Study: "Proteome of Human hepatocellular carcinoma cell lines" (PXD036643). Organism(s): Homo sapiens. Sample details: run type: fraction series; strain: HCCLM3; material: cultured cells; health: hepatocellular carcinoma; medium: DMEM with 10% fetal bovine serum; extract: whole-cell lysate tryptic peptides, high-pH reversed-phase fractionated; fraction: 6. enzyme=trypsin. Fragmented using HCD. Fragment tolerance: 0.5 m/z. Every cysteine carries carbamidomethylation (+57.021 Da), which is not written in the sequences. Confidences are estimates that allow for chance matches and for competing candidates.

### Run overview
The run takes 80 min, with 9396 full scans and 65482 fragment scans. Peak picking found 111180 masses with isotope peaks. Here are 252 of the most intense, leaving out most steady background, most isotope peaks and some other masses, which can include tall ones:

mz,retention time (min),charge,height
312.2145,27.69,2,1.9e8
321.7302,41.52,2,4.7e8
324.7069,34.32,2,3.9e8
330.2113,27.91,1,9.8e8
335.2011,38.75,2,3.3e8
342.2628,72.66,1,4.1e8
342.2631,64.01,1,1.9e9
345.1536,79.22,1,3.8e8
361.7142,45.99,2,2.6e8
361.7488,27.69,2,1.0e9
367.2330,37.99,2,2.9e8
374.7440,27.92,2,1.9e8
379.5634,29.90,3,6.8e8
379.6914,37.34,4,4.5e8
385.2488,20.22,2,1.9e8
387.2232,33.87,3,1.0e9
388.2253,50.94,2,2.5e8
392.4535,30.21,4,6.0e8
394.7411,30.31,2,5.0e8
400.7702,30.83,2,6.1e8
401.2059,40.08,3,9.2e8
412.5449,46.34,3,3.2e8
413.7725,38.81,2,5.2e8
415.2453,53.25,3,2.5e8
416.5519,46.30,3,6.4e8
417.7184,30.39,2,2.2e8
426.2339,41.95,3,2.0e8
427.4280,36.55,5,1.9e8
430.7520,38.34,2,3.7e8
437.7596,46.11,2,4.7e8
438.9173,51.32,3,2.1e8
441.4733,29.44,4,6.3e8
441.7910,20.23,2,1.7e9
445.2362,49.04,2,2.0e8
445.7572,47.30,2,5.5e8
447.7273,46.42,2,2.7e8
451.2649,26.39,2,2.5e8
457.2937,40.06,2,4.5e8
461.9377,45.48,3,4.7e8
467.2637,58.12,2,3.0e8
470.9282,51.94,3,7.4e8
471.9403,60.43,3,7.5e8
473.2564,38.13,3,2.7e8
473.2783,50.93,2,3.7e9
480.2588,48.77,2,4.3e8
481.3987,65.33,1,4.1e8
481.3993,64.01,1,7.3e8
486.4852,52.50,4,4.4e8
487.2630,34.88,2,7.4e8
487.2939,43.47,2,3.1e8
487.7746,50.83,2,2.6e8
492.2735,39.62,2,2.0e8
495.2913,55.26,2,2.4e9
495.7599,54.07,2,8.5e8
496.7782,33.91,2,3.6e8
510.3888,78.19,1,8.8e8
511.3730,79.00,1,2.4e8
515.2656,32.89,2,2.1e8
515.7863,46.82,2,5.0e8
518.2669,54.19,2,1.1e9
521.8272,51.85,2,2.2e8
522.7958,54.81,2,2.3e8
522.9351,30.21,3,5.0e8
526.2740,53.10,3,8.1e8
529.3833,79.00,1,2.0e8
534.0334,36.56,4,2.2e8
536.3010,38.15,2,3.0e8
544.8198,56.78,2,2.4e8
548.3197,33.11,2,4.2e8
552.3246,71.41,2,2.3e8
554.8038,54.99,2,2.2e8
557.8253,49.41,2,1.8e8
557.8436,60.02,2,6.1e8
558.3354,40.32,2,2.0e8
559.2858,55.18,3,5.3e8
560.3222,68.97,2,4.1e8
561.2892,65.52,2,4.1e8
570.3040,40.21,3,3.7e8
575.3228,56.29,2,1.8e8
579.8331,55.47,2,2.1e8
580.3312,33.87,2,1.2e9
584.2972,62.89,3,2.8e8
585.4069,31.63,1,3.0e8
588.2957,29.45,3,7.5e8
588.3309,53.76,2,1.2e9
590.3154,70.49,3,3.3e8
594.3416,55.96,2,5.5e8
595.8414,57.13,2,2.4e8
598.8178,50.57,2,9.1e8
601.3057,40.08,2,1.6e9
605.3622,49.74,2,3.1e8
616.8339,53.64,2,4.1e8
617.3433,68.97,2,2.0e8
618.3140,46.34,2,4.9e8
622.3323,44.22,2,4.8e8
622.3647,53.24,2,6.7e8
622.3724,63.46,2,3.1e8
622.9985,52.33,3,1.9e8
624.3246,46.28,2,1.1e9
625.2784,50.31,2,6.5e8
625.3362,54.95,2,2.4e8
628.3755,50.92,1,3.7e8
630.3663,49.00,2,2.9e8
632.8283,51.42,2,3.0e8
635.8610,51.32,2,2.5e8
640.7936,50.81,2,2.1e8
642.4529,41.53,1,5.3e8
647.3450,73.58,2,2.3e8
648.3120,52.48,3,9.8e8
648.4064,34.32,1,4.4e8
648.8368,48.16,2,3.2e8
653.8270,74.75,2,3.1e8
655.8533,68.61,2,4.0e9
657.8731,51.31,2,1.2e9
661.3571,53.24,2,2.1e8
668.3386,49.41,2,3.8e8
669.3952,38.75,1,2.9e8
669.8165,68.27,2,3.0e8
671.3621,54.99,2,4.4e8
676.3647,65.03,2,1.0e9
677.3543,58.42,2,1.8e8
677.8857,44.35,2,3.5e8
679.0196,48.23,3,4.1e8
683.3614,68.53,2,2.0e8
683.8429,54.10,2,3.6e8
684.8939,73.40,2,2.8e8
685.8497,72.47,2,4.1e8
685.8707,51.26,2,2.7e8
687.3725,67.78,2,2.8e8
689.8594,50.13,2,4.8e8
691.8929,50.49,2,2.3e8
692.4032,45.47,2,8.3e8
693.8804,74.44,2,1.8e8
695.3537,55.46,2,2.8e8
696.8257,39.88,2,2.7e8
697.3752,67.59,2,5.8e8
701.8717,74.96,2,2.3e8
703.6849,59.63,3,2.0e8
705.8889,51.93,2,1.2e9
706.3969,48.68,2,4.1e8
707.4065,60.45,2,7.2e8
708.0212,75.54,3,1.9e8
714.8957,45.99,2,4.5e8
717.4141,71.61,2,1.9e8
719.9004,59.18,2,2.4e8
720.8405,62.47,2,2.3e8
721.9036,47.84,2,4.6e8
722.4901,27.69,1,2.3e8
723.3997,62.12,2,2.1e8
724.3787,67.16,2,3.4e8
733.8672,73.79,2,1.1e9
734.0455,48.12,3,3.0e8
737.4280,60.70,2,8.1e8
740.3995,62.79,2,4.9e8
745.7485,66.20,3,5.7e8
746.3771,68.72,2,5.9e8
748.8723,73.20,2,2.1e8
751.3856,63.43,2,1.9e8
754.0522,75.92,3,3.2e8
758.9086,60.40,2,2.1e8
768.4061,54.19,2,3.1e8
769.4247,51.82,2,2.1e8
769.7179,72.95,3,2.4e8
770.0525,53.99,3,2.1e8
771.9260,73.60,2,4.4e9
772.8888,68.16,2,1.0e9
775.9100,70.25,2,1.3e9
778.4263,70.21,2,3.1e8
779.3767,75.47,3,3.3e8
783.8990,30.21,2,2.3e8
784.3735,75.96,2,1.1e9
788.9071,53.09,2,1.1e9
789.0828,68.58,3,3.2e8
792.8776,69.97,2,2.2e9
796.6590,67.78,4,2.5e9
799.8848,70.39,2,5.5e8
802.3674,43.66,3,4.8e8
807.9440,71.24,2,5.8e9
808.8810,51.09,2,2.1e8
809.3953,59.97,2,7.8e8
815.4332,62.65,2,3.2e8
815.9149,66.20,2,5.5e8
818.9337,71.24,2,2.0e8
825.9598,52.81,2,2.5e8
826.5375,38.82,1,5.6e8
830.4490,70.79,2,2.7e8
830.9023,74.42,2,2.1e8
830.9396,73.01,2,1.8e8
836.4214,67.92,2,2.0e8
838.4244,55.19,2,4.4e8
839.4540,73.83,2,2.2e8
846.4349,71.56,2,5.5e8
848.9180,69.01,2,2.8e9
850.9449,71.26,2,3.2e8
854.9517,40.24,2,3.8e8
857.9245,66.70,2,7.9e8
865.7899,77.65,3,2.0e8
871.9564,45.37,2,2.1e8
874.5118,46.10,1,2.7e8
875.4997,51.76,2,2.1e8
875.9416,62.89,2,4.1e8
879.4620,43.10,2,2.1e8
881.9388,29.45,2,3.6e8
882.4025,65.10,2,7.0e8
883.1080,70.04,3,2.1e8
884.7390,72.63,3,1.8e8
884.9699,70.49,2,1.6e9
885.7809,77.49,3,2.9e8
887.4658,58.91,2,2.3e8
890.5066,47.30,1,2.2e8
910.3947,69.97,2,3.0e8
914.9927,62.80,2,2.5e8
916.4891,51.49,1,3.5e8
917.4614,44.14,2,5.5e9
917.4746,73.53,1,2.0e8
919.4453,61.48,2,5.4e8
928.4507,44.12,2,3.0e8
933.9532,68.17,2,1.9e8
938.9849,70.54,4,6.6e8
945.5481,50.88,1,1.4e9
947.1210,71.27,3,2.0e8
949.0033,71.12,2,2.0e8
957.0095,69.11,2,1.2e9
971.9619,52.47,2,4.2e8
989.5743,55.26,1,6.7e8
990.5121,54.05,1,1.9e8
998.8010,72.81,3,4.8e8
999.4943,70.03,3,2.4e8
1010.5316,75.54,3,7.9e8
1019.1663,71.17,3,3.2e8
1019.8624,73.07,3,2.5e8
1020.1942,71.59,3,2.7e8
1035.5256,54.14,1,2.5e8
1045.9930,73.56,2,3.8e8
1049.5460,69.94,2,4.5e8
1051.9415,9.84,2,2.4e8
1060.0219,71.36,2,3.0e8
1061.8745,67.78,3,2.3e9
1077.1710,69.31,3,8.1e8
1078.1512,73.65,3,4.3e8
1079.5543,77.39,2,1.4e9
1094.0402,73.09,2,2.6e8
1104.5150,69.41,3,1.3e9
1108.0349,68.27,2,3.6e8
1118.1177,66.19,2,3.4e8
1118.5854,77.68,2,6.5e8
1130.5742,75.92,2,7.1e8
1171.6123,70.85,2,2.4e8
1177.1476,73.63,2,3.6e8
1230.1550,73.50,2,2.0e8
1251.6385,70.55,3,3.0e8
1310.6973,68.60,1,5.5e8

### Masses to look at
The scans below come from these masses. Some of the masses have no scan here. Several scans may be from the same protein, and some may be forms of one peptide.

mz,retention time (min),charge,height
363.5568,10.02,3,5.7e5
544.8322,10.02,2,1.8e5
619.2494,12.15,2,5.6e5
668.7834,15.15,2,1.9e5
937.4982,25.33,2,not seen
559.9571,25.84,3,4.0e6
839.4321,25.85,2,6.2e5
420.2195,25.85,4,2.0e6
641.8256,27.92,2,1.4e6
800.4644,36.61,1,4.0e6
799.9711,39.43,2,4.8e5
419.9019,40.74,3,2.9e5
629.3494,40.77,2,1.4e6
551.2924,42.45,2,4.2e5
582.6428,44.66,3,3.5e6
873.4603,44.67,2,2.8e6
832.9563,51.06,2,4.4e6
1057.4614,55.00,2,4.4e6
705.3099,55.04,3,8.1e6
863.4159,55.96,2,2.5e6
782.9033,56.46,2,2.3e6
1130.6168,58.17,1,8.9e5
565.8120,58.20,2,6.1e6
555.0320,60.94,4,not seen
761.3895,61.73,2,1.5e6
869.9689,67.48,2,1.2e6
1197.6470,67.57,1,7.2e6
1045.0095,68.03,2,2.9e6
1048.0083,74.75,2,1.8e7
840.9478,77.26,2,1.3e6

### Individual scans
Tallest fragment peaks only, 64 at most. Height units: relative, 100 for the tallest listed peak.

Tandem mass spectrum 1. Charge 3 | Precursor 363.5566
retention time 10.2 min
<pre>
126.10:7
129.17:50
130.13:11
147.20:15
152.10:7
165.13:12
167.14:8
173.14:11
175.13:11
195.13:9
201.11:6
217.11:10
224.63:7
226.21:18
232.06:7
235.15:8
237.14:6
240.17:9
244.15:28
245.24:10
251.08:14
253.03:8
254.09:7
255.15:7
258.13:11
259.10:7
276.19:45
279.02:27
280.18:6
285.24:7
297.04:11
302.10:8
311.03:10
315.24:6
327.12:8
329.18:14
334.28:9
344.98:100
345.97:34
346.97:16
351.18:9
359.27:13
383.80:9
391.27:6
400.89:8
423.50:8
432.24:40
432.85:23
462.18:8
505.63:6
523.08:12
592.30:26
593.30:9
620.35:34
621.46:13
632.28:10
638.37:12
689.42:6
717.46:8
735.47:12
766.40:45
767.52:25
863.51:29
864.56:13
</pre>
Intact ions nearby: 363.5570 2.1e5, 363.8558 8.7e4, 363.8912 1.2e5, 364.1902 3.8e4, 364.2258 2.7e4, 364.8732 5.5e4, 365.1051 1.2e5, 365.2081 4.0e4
ID: KPPPRPTAPK (95%)
Source protein: Tyrosine-protein phosphatase non-receptor type 23 (PTPN23, Q9H3S7)
Fragment assignments: 129.17 = y1-H2O; 147.20 = y1; 226.21 = b2; 244.15 = y2; 315.24 = y3; 383.80 = y7 2+; 423.50 = b8 2+ or y8-H2O 2+; 432.24 = y8 2+; 766.40 = y7; 767.52 = y7 isotope; 863.51 = y8; 864.56 = y8 isotope

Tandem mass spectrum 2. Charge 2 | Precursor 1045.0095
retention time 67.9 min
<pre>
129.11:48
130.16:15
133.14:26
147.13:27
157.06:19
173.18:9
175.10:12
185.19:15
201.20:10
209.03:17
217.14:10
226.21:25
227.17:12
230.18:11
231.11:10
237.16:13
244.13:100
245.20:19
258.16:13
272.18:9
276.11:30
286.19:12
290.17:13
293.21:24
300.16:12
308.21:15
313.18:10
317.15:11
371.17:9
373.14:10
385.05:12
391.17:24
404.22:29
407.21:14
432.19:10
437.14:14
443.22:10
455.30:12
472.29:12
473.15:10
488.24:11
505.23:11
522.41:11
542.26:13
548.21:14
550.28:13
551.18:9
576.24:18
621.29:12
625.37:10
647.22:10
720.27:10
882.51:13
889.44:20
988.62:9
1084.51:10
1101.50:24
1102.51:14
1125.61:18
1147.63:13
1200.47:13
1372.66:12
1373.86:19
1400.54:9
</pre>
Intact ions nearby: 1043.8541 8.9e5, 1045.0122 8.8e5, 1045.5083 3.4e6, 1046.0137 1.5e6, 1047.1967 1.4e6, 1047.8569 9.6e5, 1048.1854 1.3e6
ID: GVCDQSFGIHVAELANFPK (99%)
Source protein: DNA mismatch repair protein Msh2 (MSH2, P43246)
Fragment assignments: 129.11 = a2; 147.13 = y1; 157.06 = b2; 226.21 = y2-H2O; 244.13 = y2; 317.15 = b3; 373.14 = y3-H2O; 391.17 = y3; 404.22 = a4; 432.19 = b4; 488.24 = y4-NH3; 505.23 = y4; 542.26 = b5-H2O; 576.24 = y5; 647.22 = b6; 889.44 = y8; 988.62 = y9; 1084.51 = b10-NH3; 1101.50 = b10; 1102.51 = b10 isotope; 1125.61 = y10; 1200.47 = b11; 1400.54 = b13

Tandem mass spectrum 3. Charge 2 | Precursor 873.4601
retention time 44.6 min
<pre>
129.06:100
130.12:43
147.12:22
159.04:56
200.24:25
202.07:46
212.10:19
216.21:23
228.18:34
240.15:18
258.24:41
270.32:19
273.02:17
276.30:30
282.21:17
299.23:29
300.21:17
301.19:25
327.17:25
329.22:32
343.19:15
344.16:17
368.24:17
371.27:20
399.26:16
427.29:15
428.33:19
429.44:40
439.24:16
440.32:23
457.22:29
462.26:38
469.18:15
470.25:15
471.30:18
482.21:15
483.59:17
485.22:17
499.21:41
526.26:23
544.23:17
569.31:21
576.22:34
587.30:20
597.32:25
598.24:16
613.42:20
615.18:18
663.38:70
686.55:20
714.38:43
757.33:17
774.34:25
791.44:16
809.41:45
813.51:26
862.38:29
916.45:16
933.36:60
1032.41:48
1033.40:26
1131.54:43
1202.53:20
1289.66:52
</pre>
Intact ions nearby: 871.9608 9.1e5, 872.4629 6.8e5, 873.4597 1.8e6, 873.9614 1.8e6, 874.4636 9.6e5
ID: KTNLSAVVAAQSNWEK (99%)
Source protein: Signal recognition particle subunit SRP72 (SRP72, O76094)
Fragment assignments: 129.06 = y1-H2O; 147.12 = y1; 159.04 = W immonium; 202.07 = a2; 212.10 = b2-H2O; 327.17 = b3-NH3; 344.16 = b3; 439.24 = b4-H2O; 440.32 = b4-NH3; 457.22 = b4; 462.26 = y3; 526.26 = b5-H2O; 544.23 = b5; 576.22 = y4; 587.30 = a6; 597.32 = b6-H2O; 615.18 = b6; 663.38 = y5; 714.38 = b7; 774.34 = y6-NH3; 791.44 = y6; 809.41 = y15 2+; 813.51 = b8; 862.38 = y7; 933.36 = y8; 1032.41 = y9; 1033.40 = y9 isotope; 1131.54 = y10; 1202.53 = y11; 1289.66 = y12

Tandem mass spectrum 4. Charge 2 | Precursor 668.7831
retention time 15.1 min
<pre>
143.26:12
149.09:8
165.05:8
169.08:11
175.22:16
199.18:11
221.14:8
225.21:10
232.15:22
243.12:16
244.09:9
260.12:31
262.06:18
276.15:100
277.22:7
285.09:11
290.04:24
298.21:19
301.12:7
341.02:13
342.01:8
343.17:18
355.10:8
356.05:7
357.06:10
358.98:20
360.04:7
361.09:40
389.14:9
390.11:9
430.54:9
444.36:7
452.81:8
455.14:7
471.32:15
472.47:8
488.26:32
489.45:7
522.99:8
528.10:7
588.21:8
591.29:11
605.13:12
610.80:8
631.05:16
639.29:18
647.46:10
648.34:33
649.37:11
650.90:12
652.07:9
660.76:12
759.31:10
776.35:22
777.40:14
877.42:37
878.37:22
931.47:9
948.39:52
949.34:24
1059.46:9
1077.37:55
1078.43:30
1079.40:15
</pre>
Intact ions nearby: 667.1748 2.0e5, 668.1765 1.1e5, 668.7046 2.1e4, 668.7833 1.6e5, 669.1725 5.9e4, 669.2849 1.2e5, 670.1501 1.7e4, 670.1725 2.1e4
ID: VCEATQCPDTR (99%)
Source protein: Importin subunit beta-1 (KPNB1, Q14974)
Fragment assignments: 175.22 = y1; 232.15 = a2; 260.12 = b2; 276.15 = y2; 361.09 = a3; 389.14 = b3; 488.26 = y4; 489.45 = y4 isotope; 648.34 = y5; 649.37 = y5 isotope; 759.31 = y6-NH3; 776.35 = y6; 777.40 = y6 isotope; 877.42 = y7; 878.37 = y7 isotope; 948.39 = y8; 949.34 = y8 isotope; 1059.46 = y9-H2O; 1077.37 = y9; 1078.43 = y9 isotope

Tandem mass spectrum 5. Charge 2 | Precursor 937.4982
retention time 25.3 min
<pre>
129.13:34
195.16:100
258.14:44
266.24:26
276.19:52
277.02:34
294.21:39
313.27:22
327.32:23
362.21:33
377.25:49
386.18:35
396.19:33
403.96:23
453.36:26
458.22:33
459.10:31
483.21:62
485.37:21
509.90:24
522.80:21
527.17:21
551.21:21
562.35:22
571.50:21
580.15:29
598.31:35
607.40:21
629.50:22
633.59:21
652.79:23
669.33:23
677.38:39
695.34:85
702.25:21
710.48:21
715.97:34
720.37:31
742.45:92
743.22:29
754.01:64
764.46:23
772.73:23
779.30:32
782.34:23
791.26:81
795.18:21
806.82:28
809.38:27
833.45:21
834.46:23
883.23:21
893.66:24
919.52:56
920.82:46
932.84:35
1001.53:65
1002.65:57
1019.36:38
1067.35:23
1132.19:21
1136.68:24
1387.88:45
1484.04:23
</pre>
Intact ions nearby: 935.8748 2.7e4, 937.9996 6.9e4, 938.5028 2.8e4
ID: HGVPPPCKPLASASISQK (99%)
Source protein: Tyrosine-protein phosphatase non-receptor type 23 (PTPN23, Q9H3S7)
Fragment assignments: 129.13 = y1-H2O; 195.16 = b2; 258.14 = y2-NH3; 266.24 = a3; 276.19 = b3-H2O; 294.21 = b3; 362.21 = y3; 458.22 = y4-NH3; 562.35 = y5; 720.37 = y7; 742.45 = y14 2+; 791.26 = y15 2+ or y8; 1001.53 = y10; 1136.68 = b11-H2O

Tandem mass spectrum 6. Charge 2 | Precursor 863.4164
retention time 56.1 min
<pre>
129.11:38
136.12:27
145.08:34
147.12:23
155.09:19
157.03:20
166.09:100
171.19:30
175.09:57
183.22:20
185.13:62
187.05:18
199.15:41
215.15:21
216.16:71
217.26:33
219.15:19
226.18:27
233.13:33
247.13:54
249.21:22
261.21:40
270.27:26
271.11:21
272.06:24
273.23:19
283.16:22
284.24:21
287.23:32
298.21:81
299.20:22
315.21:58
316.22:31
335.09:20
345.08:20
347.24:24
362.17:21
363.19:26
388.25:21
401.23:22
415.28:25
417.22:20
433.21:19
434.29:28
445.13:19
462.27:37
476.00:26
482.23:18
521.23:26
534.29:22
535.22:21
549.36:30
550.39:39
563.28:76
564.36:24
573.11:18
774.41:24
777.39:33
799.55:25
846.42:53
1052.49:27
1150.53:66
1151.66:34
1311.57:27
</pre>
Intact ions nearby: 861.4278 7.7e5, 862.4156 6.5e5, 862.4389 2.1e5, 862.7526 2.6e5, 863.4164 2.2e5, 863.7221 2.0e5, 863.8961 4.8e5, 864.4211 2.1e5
ID: SGAVFVIANSCVEMNK (90%)
Source protein: N-acetylgalactosamine kinase (GALK2, Q01415)
Fragment assignments: 129.11 = y1-H2O; 145.08 = b2; 147.12 = y1; 216.16 = b3; 261.21 = y2; 287.23 = a4; 315.21 = b4; 434.29 = a5; 462.27 = b5; 521.23 = y4; 1052.49 = y9

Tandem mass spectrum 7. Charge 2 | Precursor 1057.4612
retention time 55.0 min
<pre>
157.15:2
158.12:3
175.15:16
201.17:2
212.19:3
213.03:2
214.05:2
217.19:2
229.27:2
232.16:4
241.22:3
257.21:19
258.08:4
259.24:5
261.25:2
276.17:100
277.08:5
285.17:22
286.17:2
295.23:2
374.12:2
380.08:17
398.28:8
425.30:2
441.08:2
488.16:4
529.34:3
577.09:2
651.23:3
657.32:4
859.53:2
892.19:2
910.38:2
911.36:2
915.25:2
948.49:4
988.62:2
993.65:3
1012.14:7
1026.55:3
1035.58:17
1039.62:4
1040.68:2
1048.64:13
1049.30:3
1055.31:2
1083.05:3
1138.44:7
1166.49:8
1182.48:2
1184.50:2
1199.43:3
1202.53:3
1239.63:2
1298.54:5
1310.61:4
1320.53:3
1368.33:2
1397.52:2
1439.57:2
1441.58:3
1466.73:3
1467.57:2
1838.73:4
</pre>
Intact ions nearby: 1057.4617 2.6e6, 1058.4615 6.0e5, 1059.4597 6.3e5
Relative to scan 4, the neutral mass is about 777.36 Da heavier. Recurring here: scan 4's y1, y2, y4 and y8. Shifted by that mass: that scan's b3 to 1166.49 (b9 here).
ID: HFIMQVVCEATQCPDTR with a sodium ion in place of a proton (+21.982 Da); the site is not settled (90%)
Source protein: Importin subunit beta-1 (KPNB1, Q14974)
Fragment assignments: 157.15 = y1-H2O; 158.12 = y1-NH3; 175.15 = y1; 257.21 = a2; 259.24 = y2-NH3; 276.17 = y2; 285.17 = b2; 374.12 = y3-NH3; 380.08 = b3-H2O; 398.28 = b3; 488.16 = y4; 529.34 = b4; 657.32 = b5; 948.49 = y8; 1048.64 = parent-H2O 2+; 1138.44 = a9; 1166.49 = b9; 1310.61 = a11; 1320.53 = b11-H2O; 1439.57 = y12-H2O; 1466.73 = b12; 1467.57 = b12 isotope; 1838.73 = b15

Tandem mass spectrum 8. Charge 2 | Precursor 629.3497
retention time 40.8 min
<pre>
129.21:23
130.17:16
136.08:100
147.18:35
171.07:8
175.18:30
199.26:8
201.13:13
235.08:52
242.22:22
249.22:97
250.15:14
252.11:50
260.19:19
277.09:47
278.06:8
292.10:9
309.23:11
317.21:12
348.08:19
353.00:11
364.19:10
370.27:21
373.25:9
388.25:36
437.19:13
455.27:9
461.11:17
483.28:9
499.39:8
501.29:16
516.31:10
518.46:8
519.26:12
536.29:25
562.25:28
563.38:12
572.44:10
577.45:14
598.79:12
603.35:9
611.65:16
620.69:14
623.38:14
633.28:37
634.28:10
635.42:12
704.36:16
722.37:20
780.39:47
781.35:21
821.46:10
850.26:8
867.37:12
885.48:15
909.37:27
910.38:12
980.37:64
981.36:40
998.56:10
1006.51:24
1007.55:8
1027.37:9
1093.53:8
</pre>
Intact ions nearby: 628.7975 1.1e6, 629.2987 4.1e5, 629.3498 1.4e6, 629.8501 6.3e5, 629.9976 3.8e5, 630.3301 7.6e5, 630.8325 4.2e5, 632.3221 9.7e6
ID: NHGQVVSYLLK (99%)
Source protein: Ankyrin repeat domain-containing protein 40 (ANKRD40, Q6AI12)
Fragment assignments: 136.08 = Y immonium; 147.18 = y1; 235.08 = b2-NH3; 242.22 = y2-H2O; 252.11 = b2; 260.19 = y2; 292.10 = b3-NH3; 309.23 = b3; 373.25 = y3; 437.19 = b4; 519.26 = b5-NH3; 536.29 = b5 or y4; 572.44 = y10 2+; 623.38 = y5; 635.42 = b6; 704.36 = b7-H2O; 722.37 = b7 or y6; 821.46 = y7; 867.37 = b8-H2O; 885.48 = b8; 998.56 = b9; 1006.51 = y9; 1007.55 = y9 isotope; 1093.53 = b10-H2O

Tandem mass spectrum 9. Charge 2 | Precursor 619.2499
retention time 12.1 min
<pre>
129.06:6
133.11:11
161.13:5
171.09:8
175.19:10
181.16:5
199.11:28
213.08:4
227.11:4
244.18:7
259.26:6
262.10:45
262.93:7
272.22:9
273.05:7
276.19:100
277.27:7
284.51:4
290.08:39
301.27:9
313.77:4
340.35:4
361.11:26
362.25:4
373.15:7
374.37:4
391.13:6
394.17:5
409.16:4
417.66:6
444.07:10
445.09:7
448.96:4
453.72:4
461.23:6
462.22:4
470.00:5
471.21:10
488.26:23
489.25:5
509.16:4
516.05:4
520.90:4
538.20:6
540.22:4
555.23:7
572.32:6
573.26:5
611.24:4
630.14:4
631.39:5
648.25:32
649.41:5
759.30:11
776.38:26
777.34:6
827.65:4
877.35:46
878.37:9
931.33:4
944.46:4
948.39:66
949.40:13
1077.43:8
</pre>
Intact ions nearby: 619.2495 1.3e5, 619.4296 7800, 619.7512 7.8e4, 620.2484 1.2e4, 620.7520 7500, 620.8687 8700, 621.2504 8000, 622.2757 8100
Relative to scan 4, the neutral mass is about 99.07 Da lighter. The peaks in common include that scan's y1, y2, y4, y5, y6, y7, y8 and y9. Moved by the same mass: that scan's b3 to 290.08 (b2 here).
ID: CEATQCPDTR (99%)
Source protein: Importin subunit beta-1 (KPNB1, Q14974)
Fragment assignments: 133.11 = a1; 175.19 = y1; 262.10 = a2; 276.19 = y2; 290.08 = b2; 361.11 = b3; 362.25 = b3 isotope; 373.15 = y3-H2O; 391.13 = y3; 444.07 = b4-H2O; 471.21 = y4-NH3; 488.26 = y4; 489.25 = y4 isotope; 648.25 = y5; 649.41 = y5 isotope; 759.30 = y6-NH3; 776.38 = y6; 777.34 = y6 isotope; 877.35 = y7; 878.37 = y7 isotope; 931.33 = y8-NH3; 948.39 = y8; 949.40 = y8 isotope; 1077.43 = y9

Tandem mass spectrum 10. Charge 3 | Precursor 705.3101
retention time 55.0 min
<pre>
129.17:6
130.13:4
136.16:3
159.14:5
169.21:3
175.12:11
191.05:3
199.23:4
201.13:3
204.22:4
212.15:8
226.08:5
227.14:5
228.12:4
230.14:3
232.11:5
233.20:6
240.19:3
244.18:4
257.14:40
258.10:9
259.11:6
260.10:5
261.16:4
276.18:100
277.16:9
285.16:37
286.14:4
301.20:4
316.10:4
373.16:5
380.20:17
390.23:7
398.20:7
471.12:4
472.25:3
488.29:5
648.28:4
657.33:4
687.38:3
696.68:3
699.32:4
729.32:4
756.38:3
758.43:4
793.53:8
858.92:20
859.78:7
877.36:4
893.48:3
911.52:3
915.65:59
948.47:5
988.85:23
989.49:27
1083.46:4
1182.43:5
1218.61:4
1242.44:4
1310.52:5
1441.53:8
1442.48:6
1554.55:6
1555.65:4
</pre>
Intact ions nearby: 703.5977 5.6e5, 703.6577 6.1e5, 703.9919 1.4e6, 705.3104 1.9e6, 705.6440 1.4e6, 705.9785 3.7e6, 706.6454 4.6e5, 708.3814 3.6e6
Same neutral mass as scan 7, at another charge and at about the same time. Shared peaks include that scan's b2, b3, b5, y1, y2, y4 and y8.
ID: HFIMQVVCEATQCPDTR with a sodium ion in place of a proton (+21.982 Da); the site is not settled (90%)
Source protein: Importin subunit beta-1 (KPNB1, Q14974)
Fragment assignments: 175.12 = y1; 257.14 = a2; 276.18 = y2; 285.16 = b2; 373.16 = y3-H2O; 380.20 = b3-H2O; 398.20 = b3; 488.29 = y4; 648.28 = y5; 657.33 = b5; 729.32 = y12 2+; 756.38 = b6; 793.53 = y13 2+; 858.92 = y14 2+; 877.36 = y7; 915.65 = y15 2+; 948.47 = y8; 988.85 = y16 2+

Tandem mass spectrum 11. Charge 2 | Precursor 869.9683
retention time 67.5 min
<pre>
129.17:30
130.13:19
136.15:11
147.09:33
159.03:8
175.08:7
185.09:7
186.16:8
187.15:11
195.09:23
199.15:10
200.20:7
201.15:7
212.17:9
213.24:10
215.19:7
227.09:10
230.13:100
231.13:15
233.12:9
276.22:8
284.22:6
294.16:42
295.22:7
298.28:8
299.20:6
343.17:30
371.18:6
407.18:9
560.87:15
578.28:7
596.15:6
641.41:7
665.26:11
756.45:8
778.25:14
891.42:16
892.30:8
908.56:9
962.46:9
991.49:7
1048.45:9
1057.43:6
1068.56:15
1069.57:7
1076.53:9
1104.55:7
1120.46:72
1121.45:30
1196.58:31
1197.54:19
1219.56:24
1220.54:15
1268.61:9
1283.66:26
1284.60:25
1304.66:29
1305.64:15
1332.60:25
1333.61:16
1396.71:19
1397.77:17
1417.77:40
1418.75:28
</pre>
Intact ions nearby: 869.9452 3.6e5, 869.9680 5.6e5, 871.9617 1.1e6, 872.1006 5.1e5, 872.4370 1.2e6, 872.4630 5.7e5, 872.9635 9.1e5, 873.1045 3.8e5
ID: TQILSPNTQDVLIFK plus a sodium ion in place of a proton (+21.982 Da), site not determined (90%)
Source protein: N-acetylgalactosamine kinase (GALK2, Q01415)
Fragment assignments: 129.17 = y1-H2O; 147.09 = y1; 212.17 = b2-H2O; 230.13 = b2; 276.22 = y2-H2O; 294.16 = y2; 343.17 = b3; 407.18 = y3; 756.45 = y6; 1120.46 = b10; 1121.45 = b10 isotope; 1196.58 = y10; 1197.54 = y10 isotope; 1219.56 = b11; 1220.54 = b11 isotope; 1283.66 = y11; 1284.60 = y11 isotope; 1304.66 = a12; 1332.60 = b12; 1333.61 = b12 isotope; 1396.71 = y12; 1397.77 = y12 isotope; 1417.77 = a13

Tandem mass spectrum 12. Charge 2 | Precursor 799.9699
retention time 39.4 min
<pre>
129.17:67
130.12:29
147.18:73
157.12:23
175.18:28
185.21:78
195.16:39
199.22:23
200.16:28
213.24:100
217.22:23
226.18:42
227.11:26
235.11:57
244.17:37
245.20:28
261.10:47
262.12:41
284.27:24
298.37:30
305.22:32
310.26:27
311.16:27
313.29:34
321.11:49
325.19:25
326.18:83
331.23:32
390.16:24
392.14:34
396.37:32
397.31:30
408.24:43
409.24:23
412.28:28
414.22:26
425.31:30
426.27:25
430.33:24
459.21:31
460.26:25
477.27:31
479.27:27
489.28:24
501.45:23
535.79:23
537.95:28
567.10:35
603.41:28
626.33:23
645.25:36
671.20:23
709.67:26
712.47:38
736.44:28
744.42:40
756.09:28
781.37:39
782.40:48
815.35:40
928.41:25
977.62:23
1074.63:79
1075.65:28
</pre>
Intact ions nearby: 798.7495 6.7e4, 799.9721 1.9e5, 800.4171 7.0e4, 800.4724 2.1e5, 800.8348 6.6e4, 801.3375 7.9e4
ID: VLLAQPHQGGPAVALK (99%)
Source protein: Uncharacterized serine/threonine-protein kinase SBK3 (SBK3, P0C264)
Fragment assignments: 129.17 = y1-H2O; 147.18 = y1; 185.21 = a2; 195.16 = b2-H2O; 213.24 = b2; 298.37 = a3; 313.29 = y3-H2O; 326.18 = b3; 331.23 = y3; 412.28 = y4-H2O; 430.33 = y4; 489.28 = y10 2+; 501.45 = y5; 537.95 = y11 2+; 712.47 = y8; 977.62 = y10; 1074.63 = y11; 1075.65 = y11 isotope

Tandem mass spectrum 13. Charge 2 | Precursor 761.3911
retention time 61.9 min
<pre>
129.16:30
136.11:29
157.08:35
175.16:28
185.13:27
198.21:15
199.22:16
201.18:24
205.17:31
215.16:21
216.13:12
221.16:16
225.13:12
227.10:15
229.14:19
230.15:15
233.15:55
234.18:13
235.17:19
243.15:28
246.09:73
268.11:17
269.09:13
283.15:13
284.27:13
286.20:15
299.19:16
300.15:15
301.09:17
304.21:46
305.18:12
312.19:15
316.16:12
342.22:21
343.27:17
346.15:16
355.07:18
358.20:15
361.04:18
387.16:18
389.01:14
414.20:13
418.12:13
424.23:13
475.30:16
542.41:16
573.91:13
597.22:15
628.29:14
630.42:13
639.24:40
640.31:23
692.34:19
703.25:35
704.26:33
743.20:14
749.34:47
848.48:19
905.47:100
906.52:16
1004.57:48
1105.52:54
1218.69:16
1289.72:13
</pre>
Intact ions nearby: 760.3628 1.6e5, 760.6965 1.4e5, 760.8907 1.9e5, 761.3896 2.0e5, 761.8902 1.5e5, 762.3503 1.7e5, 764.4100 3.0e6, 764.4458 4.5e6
ID: TMALTVGVGTVMDAR (99%)
Source protein: Glucosamine-6-phosphate deaminase 1 (GNPDA1, P46926) (or a close relative)
Fragment assignments: 157.08 = y1-H2O; 175.16 = y1; 205.17 = a2; 215.16 = b2-H2O; 229.14 = y2-NH3; 233.15 = b2; 246.09 = y2; 286.20 = b3-H2O; 304.21 = b3; 692.34 = y6; 749.34 = y7; 848.48 = y8; 905.47 = y9; 906.52 = y9 isotope; 1004.57 = y10; 1105.52 = y11; 1218.69 = y12; 1289.72 = y13

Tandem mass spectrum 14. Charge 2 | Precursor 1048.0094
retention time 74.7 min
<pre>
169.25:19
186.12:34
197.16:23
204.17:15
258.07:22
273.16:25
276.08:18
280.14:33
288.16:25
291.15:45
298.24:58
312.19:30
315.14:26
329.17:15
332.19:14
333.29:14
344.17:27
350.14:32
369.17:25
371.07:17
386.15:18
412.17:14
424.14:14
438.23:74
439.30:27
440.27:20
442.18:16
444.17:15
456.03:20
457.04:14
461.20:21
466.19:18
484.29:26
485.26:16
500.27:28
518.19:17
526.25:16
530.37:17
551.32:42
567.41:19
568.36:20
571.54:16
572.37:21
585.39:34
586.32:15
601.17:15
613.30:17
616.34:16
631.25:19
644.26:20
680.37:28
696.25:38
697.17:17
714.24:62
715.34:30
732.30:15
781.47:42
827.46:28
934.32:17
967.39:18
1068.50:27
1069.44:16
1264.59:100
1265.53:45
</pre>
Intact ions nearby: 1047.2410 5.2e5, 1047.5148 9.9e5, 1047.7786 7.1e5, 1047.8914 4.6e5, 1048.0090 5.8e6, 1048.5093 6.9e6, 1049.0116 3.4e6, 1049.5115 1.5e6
ID: MGSGQEAAVPVTWTEIFSGK (99%)
Source protein: Tyrosine-protein phosphatase non-receptor type 23 (PTPN23, Q9H3S7)
Fragment assignments: 186.12 = y2-H2O; 204.17 = y2; 258.07 = b3-H2O; 273.16 = y3-H2O; 276.08 = b3; 291.15 = y3; 315.14 = b4-H2O; 438.23 = y4; 439.30 = y4 isotope; 444.17 = b5-NH3; 461.20 = b5; 551.32 = y5; 644.26 = b7-NH3; 680.37 = y6; 714.24 = b8-H2O; 732.30 = b8; 781.47 = y7; 967.39 = y8; 1068.50 = y9; 1069.44 = y9 isotope; 1264.59 = y11; 1265.53 = y11 isotope

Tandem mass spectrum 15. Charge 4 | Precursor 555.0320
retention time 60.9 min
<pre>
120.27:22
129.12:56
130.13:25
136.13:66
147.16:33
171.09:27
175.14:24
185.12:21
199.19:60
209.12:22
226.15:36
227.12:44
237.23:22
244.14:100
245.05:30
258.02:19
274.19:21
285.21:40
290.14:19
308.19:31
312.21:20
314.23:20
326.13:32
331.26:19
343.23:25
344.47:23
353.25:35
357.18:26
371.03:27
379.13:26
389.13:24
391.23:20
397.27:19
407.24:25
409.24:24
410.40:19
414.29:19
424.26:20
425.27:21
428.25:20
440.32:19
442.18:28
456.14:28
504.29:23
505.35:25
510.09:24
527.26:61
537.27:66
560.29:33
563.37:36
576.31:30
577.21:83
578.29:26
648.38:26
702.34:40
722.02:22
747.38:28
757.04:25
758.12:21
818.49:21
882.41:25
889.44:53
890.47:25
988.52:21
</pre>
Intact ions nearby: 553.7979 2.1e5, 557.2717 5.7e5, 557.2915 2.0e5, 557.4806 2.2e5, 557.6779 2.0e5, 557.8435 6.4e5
Compared with scan 2, the neutral mass is about 128.09 Da heavier. Recurring here: that scan's y1, y2, y3, y4, y5, y8 and y9. Moved by the same mass: that scan's b2 to 285.21 (b3 here), b4 to 560.29 (b5 here).
ID: KGVCDQSFGIHVAELANFPK (99%)
Source protein: DNA mismatch repair protein Msh2 (MSH2, P43246)
Fragment assignments: 129.12 = y1-H2O; 147.16 = y1; 226.15 = y2-H2O; 244.14 = y2; 285.21 = b3; 391.23 = y3; 428.25 = b4-NH3; 505.35 = y4; 560.29 = b5; 563.37 = y10 2+; 576.31 = y5; 648.38 = y12 2+; 722.02 = y13 2+; 747.38 = a7; 818.49 = y7; 889.44 = y8; 890.47 = y8 isotope; 988.52 = y9

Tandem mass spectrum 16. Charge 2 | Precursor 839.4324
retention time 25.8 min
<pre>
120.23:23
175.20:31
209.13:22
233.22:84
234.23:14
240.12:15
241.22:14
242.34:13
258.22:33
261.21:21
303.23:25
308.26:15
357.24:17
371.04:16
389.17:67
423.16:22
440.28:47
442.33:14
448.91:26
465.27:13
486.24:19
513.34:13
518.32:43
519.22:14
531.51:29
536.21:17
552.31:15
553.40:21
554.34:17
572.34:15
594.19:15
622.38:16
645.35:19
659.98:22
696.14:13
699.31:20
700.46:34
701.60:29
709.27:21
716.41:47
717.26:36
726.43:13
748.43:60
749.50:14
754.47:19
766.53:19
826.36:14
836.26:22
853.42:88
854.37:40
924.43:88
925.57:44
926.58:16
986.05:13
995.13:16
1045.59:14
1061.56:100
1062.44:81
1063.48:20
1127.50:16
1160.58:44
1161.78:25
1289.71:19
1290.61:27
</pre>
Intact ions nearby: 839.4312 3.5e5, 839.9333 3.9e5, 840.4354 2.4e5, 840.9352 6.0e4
ID: FIQEVHAHYLHQR (99%)
Source protein: Tyrosine-protein phosphatase non-receptor type 23 (PTPN23, Q9H3S7)
Fragment assignments: 175.20 = y1; 233.22 = a2; 261.21 = b2; 303.23 = y2; 389.17 = b3; 423.16 = y3-NH3; 440.28 = y3; 518.32 = b4; 519.22 = b4 isotope; 531.51 = y8 2+; 553.40 = y4; 645.35 = y10 2+; 699.31 = y5-NH3; 716.41 = y5; 726.43 = a6; 754.47 = b6; 853.42 = y6; 854.37 = y6 isotope; 924.43 = y7; 925.57 = y7 isotope; 1061.56 = y8; 1062.44 = y8 isotope; 1160.58 = y9; 1161.78 = y9 isotope; 1289.71 = y10

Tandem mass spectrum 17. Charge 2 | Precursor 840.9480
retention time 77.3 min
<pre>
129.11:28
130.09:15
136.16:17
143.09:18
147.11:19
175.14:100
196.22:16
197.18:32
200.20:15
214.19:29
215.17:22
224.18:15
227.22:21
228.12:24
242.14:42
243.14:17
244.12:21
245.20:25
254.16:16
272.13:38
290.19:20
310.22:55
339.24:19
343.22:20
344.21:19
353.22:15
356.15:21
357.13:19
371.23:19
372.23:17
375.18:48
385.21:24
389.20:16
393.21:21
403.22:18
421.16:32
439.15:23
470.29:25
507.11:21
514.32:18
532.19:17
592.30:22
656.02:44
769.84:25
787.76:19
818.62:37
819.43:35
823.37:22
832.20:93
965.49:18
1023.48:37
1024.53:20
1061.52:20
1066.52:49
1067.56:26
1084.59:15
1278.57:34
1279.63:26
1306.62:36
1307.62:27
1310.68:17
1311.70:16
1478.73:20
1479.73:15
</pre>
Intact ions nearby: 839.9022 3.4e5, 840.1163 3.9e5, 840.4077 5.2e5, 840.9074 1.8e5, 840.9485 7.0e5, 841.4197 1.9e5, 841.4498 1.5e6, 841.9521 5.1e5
ID: unknown

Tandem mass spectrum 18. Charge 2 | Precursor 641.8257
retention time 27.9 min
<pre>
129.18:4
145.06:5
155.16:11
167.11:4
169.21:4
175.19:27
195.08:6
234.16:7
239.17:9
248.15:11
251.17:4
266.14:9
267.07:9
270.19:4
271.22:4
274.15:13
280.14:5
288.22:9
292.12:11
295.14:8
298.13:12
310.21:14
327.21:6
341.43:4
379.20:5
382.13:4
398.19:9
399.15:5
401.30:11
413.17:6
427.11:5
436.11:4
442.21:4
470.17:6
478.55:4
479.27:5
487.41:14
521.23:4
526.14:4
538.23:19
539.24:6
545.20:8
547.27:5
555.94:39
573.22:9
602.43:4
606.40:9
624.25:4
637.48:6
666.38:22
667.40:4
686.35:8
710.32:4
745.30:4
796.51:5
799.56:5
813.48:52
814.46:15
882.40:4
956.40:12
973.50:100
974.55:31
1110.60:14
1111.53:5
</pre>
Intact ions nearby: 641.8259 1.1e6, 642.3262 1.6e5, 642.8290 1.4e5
ID: ATHCFQHLLR (99%)
Source protein: Ras and Rab interactor 1 (RIN1, Q13671)
Fragment assignments: 145.06 = a2; 155.16 = b2-H2O; 175.19 = y1; 270.19 = y2-H2O; 271.22 = y2-NH3; 288.22 = y2; 292.12 = b3-H2O; 310.21 = b3; 401.30 = y3; 442.21 = a4; 470.17 = b4; 487.41 = y7 2+; 521.23 = y4-NH3; 538.23 = y4; 539.24 = y4 isotope; 555.94 = y8 2+; 606.40 = y9 2+; 666.38 = y5; 667.40 = y5 isotope; 745.30 = b6; 796.51 = y6-NH3; 813.48 = y6; 814.46 = y6 isotope; 882.40 = b7; 956.40 = y7-NH3; 973.50 = y7; 974.55 = y7 isotope; 1110.60 = y8; 1111.53 = y8 isotope

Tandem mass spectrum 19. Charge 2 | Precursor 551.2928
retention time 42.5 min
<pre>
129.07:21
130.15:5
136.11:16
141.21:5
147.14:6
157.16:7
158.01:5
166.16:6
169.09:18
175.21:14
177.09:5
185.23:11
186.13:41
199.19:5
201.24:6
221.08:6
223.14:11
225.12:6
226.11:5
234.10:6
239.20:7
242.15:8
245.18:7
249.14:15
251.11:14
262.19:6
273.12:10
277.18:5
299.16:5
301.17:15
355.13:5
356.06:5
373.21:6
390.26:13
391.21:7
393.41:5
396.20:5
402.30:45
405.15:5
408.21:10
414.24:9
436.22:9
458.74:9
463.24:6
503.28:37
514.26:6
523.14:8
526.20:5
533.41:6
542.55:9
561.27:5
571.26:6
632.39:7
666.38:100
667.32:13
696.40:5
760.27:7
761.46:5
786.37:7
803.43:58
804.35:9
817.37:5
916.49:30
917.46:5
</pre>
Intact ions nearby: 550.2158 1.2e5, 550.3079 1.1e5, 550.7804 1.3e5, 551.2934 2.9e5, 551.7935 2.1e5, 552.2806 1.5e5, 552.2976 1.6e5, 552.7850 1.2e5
ID: GQLHYLQSR (99%)
Source protein: Tyrosine-protein phosphatase non-receptor type 23 (PTPN23, Q9H3S7)
Fragment assignments: 136.11 = Y immonium; 157.16 = y1-H2O; 169.09 = b2-NH3; 175.21 = y1; 186.13 = b2; 245.18 = y2-NH3; 262.19 = y2; 299.16 = b3; 373.21 = y3-NH3; 390.26 = y3; 402.30 = y6 2+; 408.21 = a4; 436.22 = b4; 458.74 = y7 2+; 503.28 = y4; 542.55 = parent-H2O 2+; 666.38 = y5; 667.32 = y5 isotope; 786.37 = y6-NH3; 803.43 = y6; 804.35 = y6 isotope; 916.49 = y7; 917.46 = y7 isotope

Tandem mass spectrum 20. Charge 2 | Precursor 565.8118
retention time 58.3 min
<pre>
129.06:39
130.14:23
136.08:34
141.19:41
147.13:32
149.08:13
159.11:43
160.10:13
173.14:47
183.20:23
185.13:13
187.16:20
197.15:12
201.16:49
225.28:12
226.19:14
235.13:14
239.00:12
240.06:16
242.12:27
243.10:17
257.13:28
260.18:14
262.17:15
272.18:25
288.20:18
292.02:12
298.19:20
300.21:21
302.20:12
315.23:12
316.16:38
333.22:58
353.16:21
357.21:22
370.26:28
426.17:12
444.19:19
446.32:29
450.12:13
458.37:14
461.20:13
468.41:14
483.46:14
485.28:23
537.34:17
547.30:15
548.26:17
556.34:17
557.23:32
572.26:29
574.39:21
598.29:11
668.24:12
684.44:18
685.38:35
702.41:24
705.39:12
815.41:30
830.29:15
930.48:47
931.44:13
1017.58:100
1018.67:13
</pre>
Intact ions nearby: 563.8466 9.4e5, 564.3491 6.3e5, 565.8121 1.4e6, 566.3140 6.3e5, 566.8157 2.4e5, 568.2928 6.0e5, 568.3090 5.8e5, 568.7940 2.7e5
ID: ISDLQQLWK (99%)
Source protein: Signal recognition particle subunit SRP72 (SRP72, O76094)
Fragment assignments: 129.06 = y1-H2O; 147.13 = y1; 159.11 = W immonium; 173.14 = a2; 183.20 = b2-H2O; 201.16 = b2; 288.20 = a3; 298.19 = b3-H2O; 315.23 = y2-H2O; 316.16 = b3; 333.22 = y2; 446.32 = y3; 574.39 = y4; 685.38 = b6; 702.41 = y5; 815.41 = y6; 930.48 = y7; 931.44 = y7 isotope; 1017.58 = y8; 1018.67 = y8 isotope

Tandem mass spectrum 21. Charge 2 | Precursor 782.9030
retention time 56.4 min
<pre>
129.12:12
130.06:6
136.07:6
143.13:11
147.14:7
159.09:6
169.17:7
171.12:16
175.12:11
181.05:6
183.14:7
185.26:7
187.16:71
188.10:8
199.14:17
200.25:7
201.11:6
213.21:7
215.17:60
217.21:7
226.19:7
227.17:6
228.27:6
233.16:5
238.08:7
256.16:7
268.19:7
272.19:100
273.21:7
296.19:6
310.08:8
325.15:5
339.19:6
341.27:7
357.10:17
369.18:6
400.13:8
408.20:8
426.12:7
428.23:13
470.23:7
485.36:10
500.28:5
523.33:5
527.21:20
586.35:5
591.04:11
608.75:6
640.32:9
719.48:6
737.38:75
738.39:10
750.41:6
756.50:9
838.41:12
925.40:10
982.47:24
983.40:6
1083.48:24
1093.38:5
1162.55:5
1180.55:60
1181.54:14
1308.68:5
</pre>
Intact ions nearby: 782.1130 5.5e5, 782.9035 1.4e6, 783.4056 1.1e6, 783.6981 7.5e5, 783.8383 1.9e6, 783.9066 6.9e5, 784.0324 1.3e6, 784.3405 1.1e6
ID: TLGLPTGSTPLGCYK (99%)
Source protein: Glucosamine-6-phosphate deaminase 1 (GNPDA1, P46926) (or a close relative)
Fragment assignments: 129.12 = y1-H2O; 136.07 = Y immonium; 147.14 = y1; 187.16 = a2; 215.17 = b2; 272.19 = b3; 310.08 = y2; 357.10 = a4; 470.23 = y3; 527.21 = y4; 591.04 = y11 2+; 640.32 = y5 or b7; 737.38 = y6; 738.39 = y6 isotope; 838.41 = y7; 925.40 = y8; 982.47 = y9; 983.40 = y9 isotope; 1083.48 = y10; 1162.55 = y11-H2O; 1180.55 = y11; 1181.54 = y11 isotope

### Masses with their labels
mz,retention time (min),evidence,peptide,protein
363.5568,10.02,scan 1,KPPPRPTAPK,PTPN23
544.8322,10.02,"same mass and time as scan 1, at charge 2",KPPPRPTAPK,PTPN23
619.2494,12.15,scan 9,CEATQCPDTR,KPNB1
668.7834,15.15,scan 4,VCEATQCPDTR,KPNB1
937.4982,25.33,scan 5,HGVPPPCKPLASASISQK,PTPN23
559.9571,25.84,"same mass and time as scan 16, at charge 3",FIQEVHAHYLHQR,PTPN23
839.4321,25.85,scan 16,FIQEVHAHYLHQR,PTPN23
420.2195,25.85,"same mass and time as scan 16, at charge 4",FIQEVHAHYLHQR,PTPN23
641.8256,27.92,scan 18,ATHCFQHLLR,RIN1
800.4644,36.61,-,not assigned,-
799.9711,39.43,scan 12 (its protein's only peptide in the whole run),VLLAQPHQGGPAVALK,SBK3 (rests on one peptide)
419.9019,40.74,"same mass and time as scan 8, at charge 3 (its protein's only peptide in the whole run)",NHGQVVSYLLK,ANKRD40 (rests on one peptide)
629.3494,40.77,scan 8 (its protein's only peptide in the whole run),NHGQVVSYLLK,ANKRD40 (rests on one peptide)
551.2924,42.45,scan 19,GQLHYLQSR,PTPN23
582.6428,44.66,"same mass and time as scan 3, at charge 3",KTNLSAVVAAQSNWEK,SRP72
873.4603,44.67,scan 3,KTNLSAVVAAQSNWEK,SRP72
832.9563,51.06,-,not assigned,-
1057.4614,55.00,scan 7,HFIMQVVCEATQCPDTR + a sodium ion in place of a proton (+21.982 Da) (site open),KPNB1
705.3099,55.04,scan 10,"HFIMQVVCEATQCPDTR, carrying a sodium ion in place of a proton (+21.982 Da) at an undetermined site",KPNB1
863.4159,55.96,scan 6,SGAVFVIANSCVEMNK,GALK2
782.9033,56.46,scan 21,TLGLPTGSTPLGCYK,GNPDA1 (or a close relative)
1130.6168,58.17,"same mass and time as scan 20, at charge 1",ISDLQQLWK,SRP72
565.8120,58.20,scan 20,ISDLQQLWK,SRP72
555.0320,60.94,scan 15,KGVCDQSFGIHVAELANFPK,MSH2
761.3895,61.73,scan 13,TMALTVGVGTVMDAR,GNPDA1 (or a close relative)
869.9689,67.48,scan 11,"TQILSPNTQDVLIFK plus a sodium ion in place of a proton (+21.982 Da), site not determined",GALK2
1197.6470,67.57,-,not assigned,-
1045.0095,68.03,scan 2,GVCDQSFGIHVAELANFPK,MSH2
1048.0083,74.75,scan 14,MGSGQEAAVPVTWTEIFSGK,PTPN23
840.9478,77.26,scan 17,not assigned,-

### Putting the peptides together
- Scans 1, 5, 14, 16 and 19: 5 peptides of Tyrosine-protein phosphatase non-receptor type 23 (PTPN23, Q9H3S7). These scans cover residues 73-81, 84-103, 715-724, 1370-1382 and 1460-1477 of its 1636 residues.
- Scans 2 and 15: 2 peptides of DNA mismatch repair protein Msh2 (MSH2, P43246). These scans cover residues 819-838 of its 934 residues.
- Scans 3 and 20: 2 peptides of Signal recognition particle subunit SRP72 (SRP72, O76094). These scans cover residues 148-163 and 467-475 of its 671 residues.
- Scans 4, 7, 9 and 10: 3 peptides of Importin subunit beta-1 (KPNB1, Q14974). These scans cover residues 216-232 of its 876 residues.
- Scans 6 and 11: 2 peptides of N-acetylgalactosamine kinase (GALK2, Q01415). These scans cover residues 219-234 and 313-327 of its 458 residues.
- Scans 13 and 21: 2 peptides of Glucosamine-6-phosphate deaminase 1 (GNPDA1, P46926). These scans cover residues 36-50 and 183-197 of its 289 residues. Each could also come from a close relative.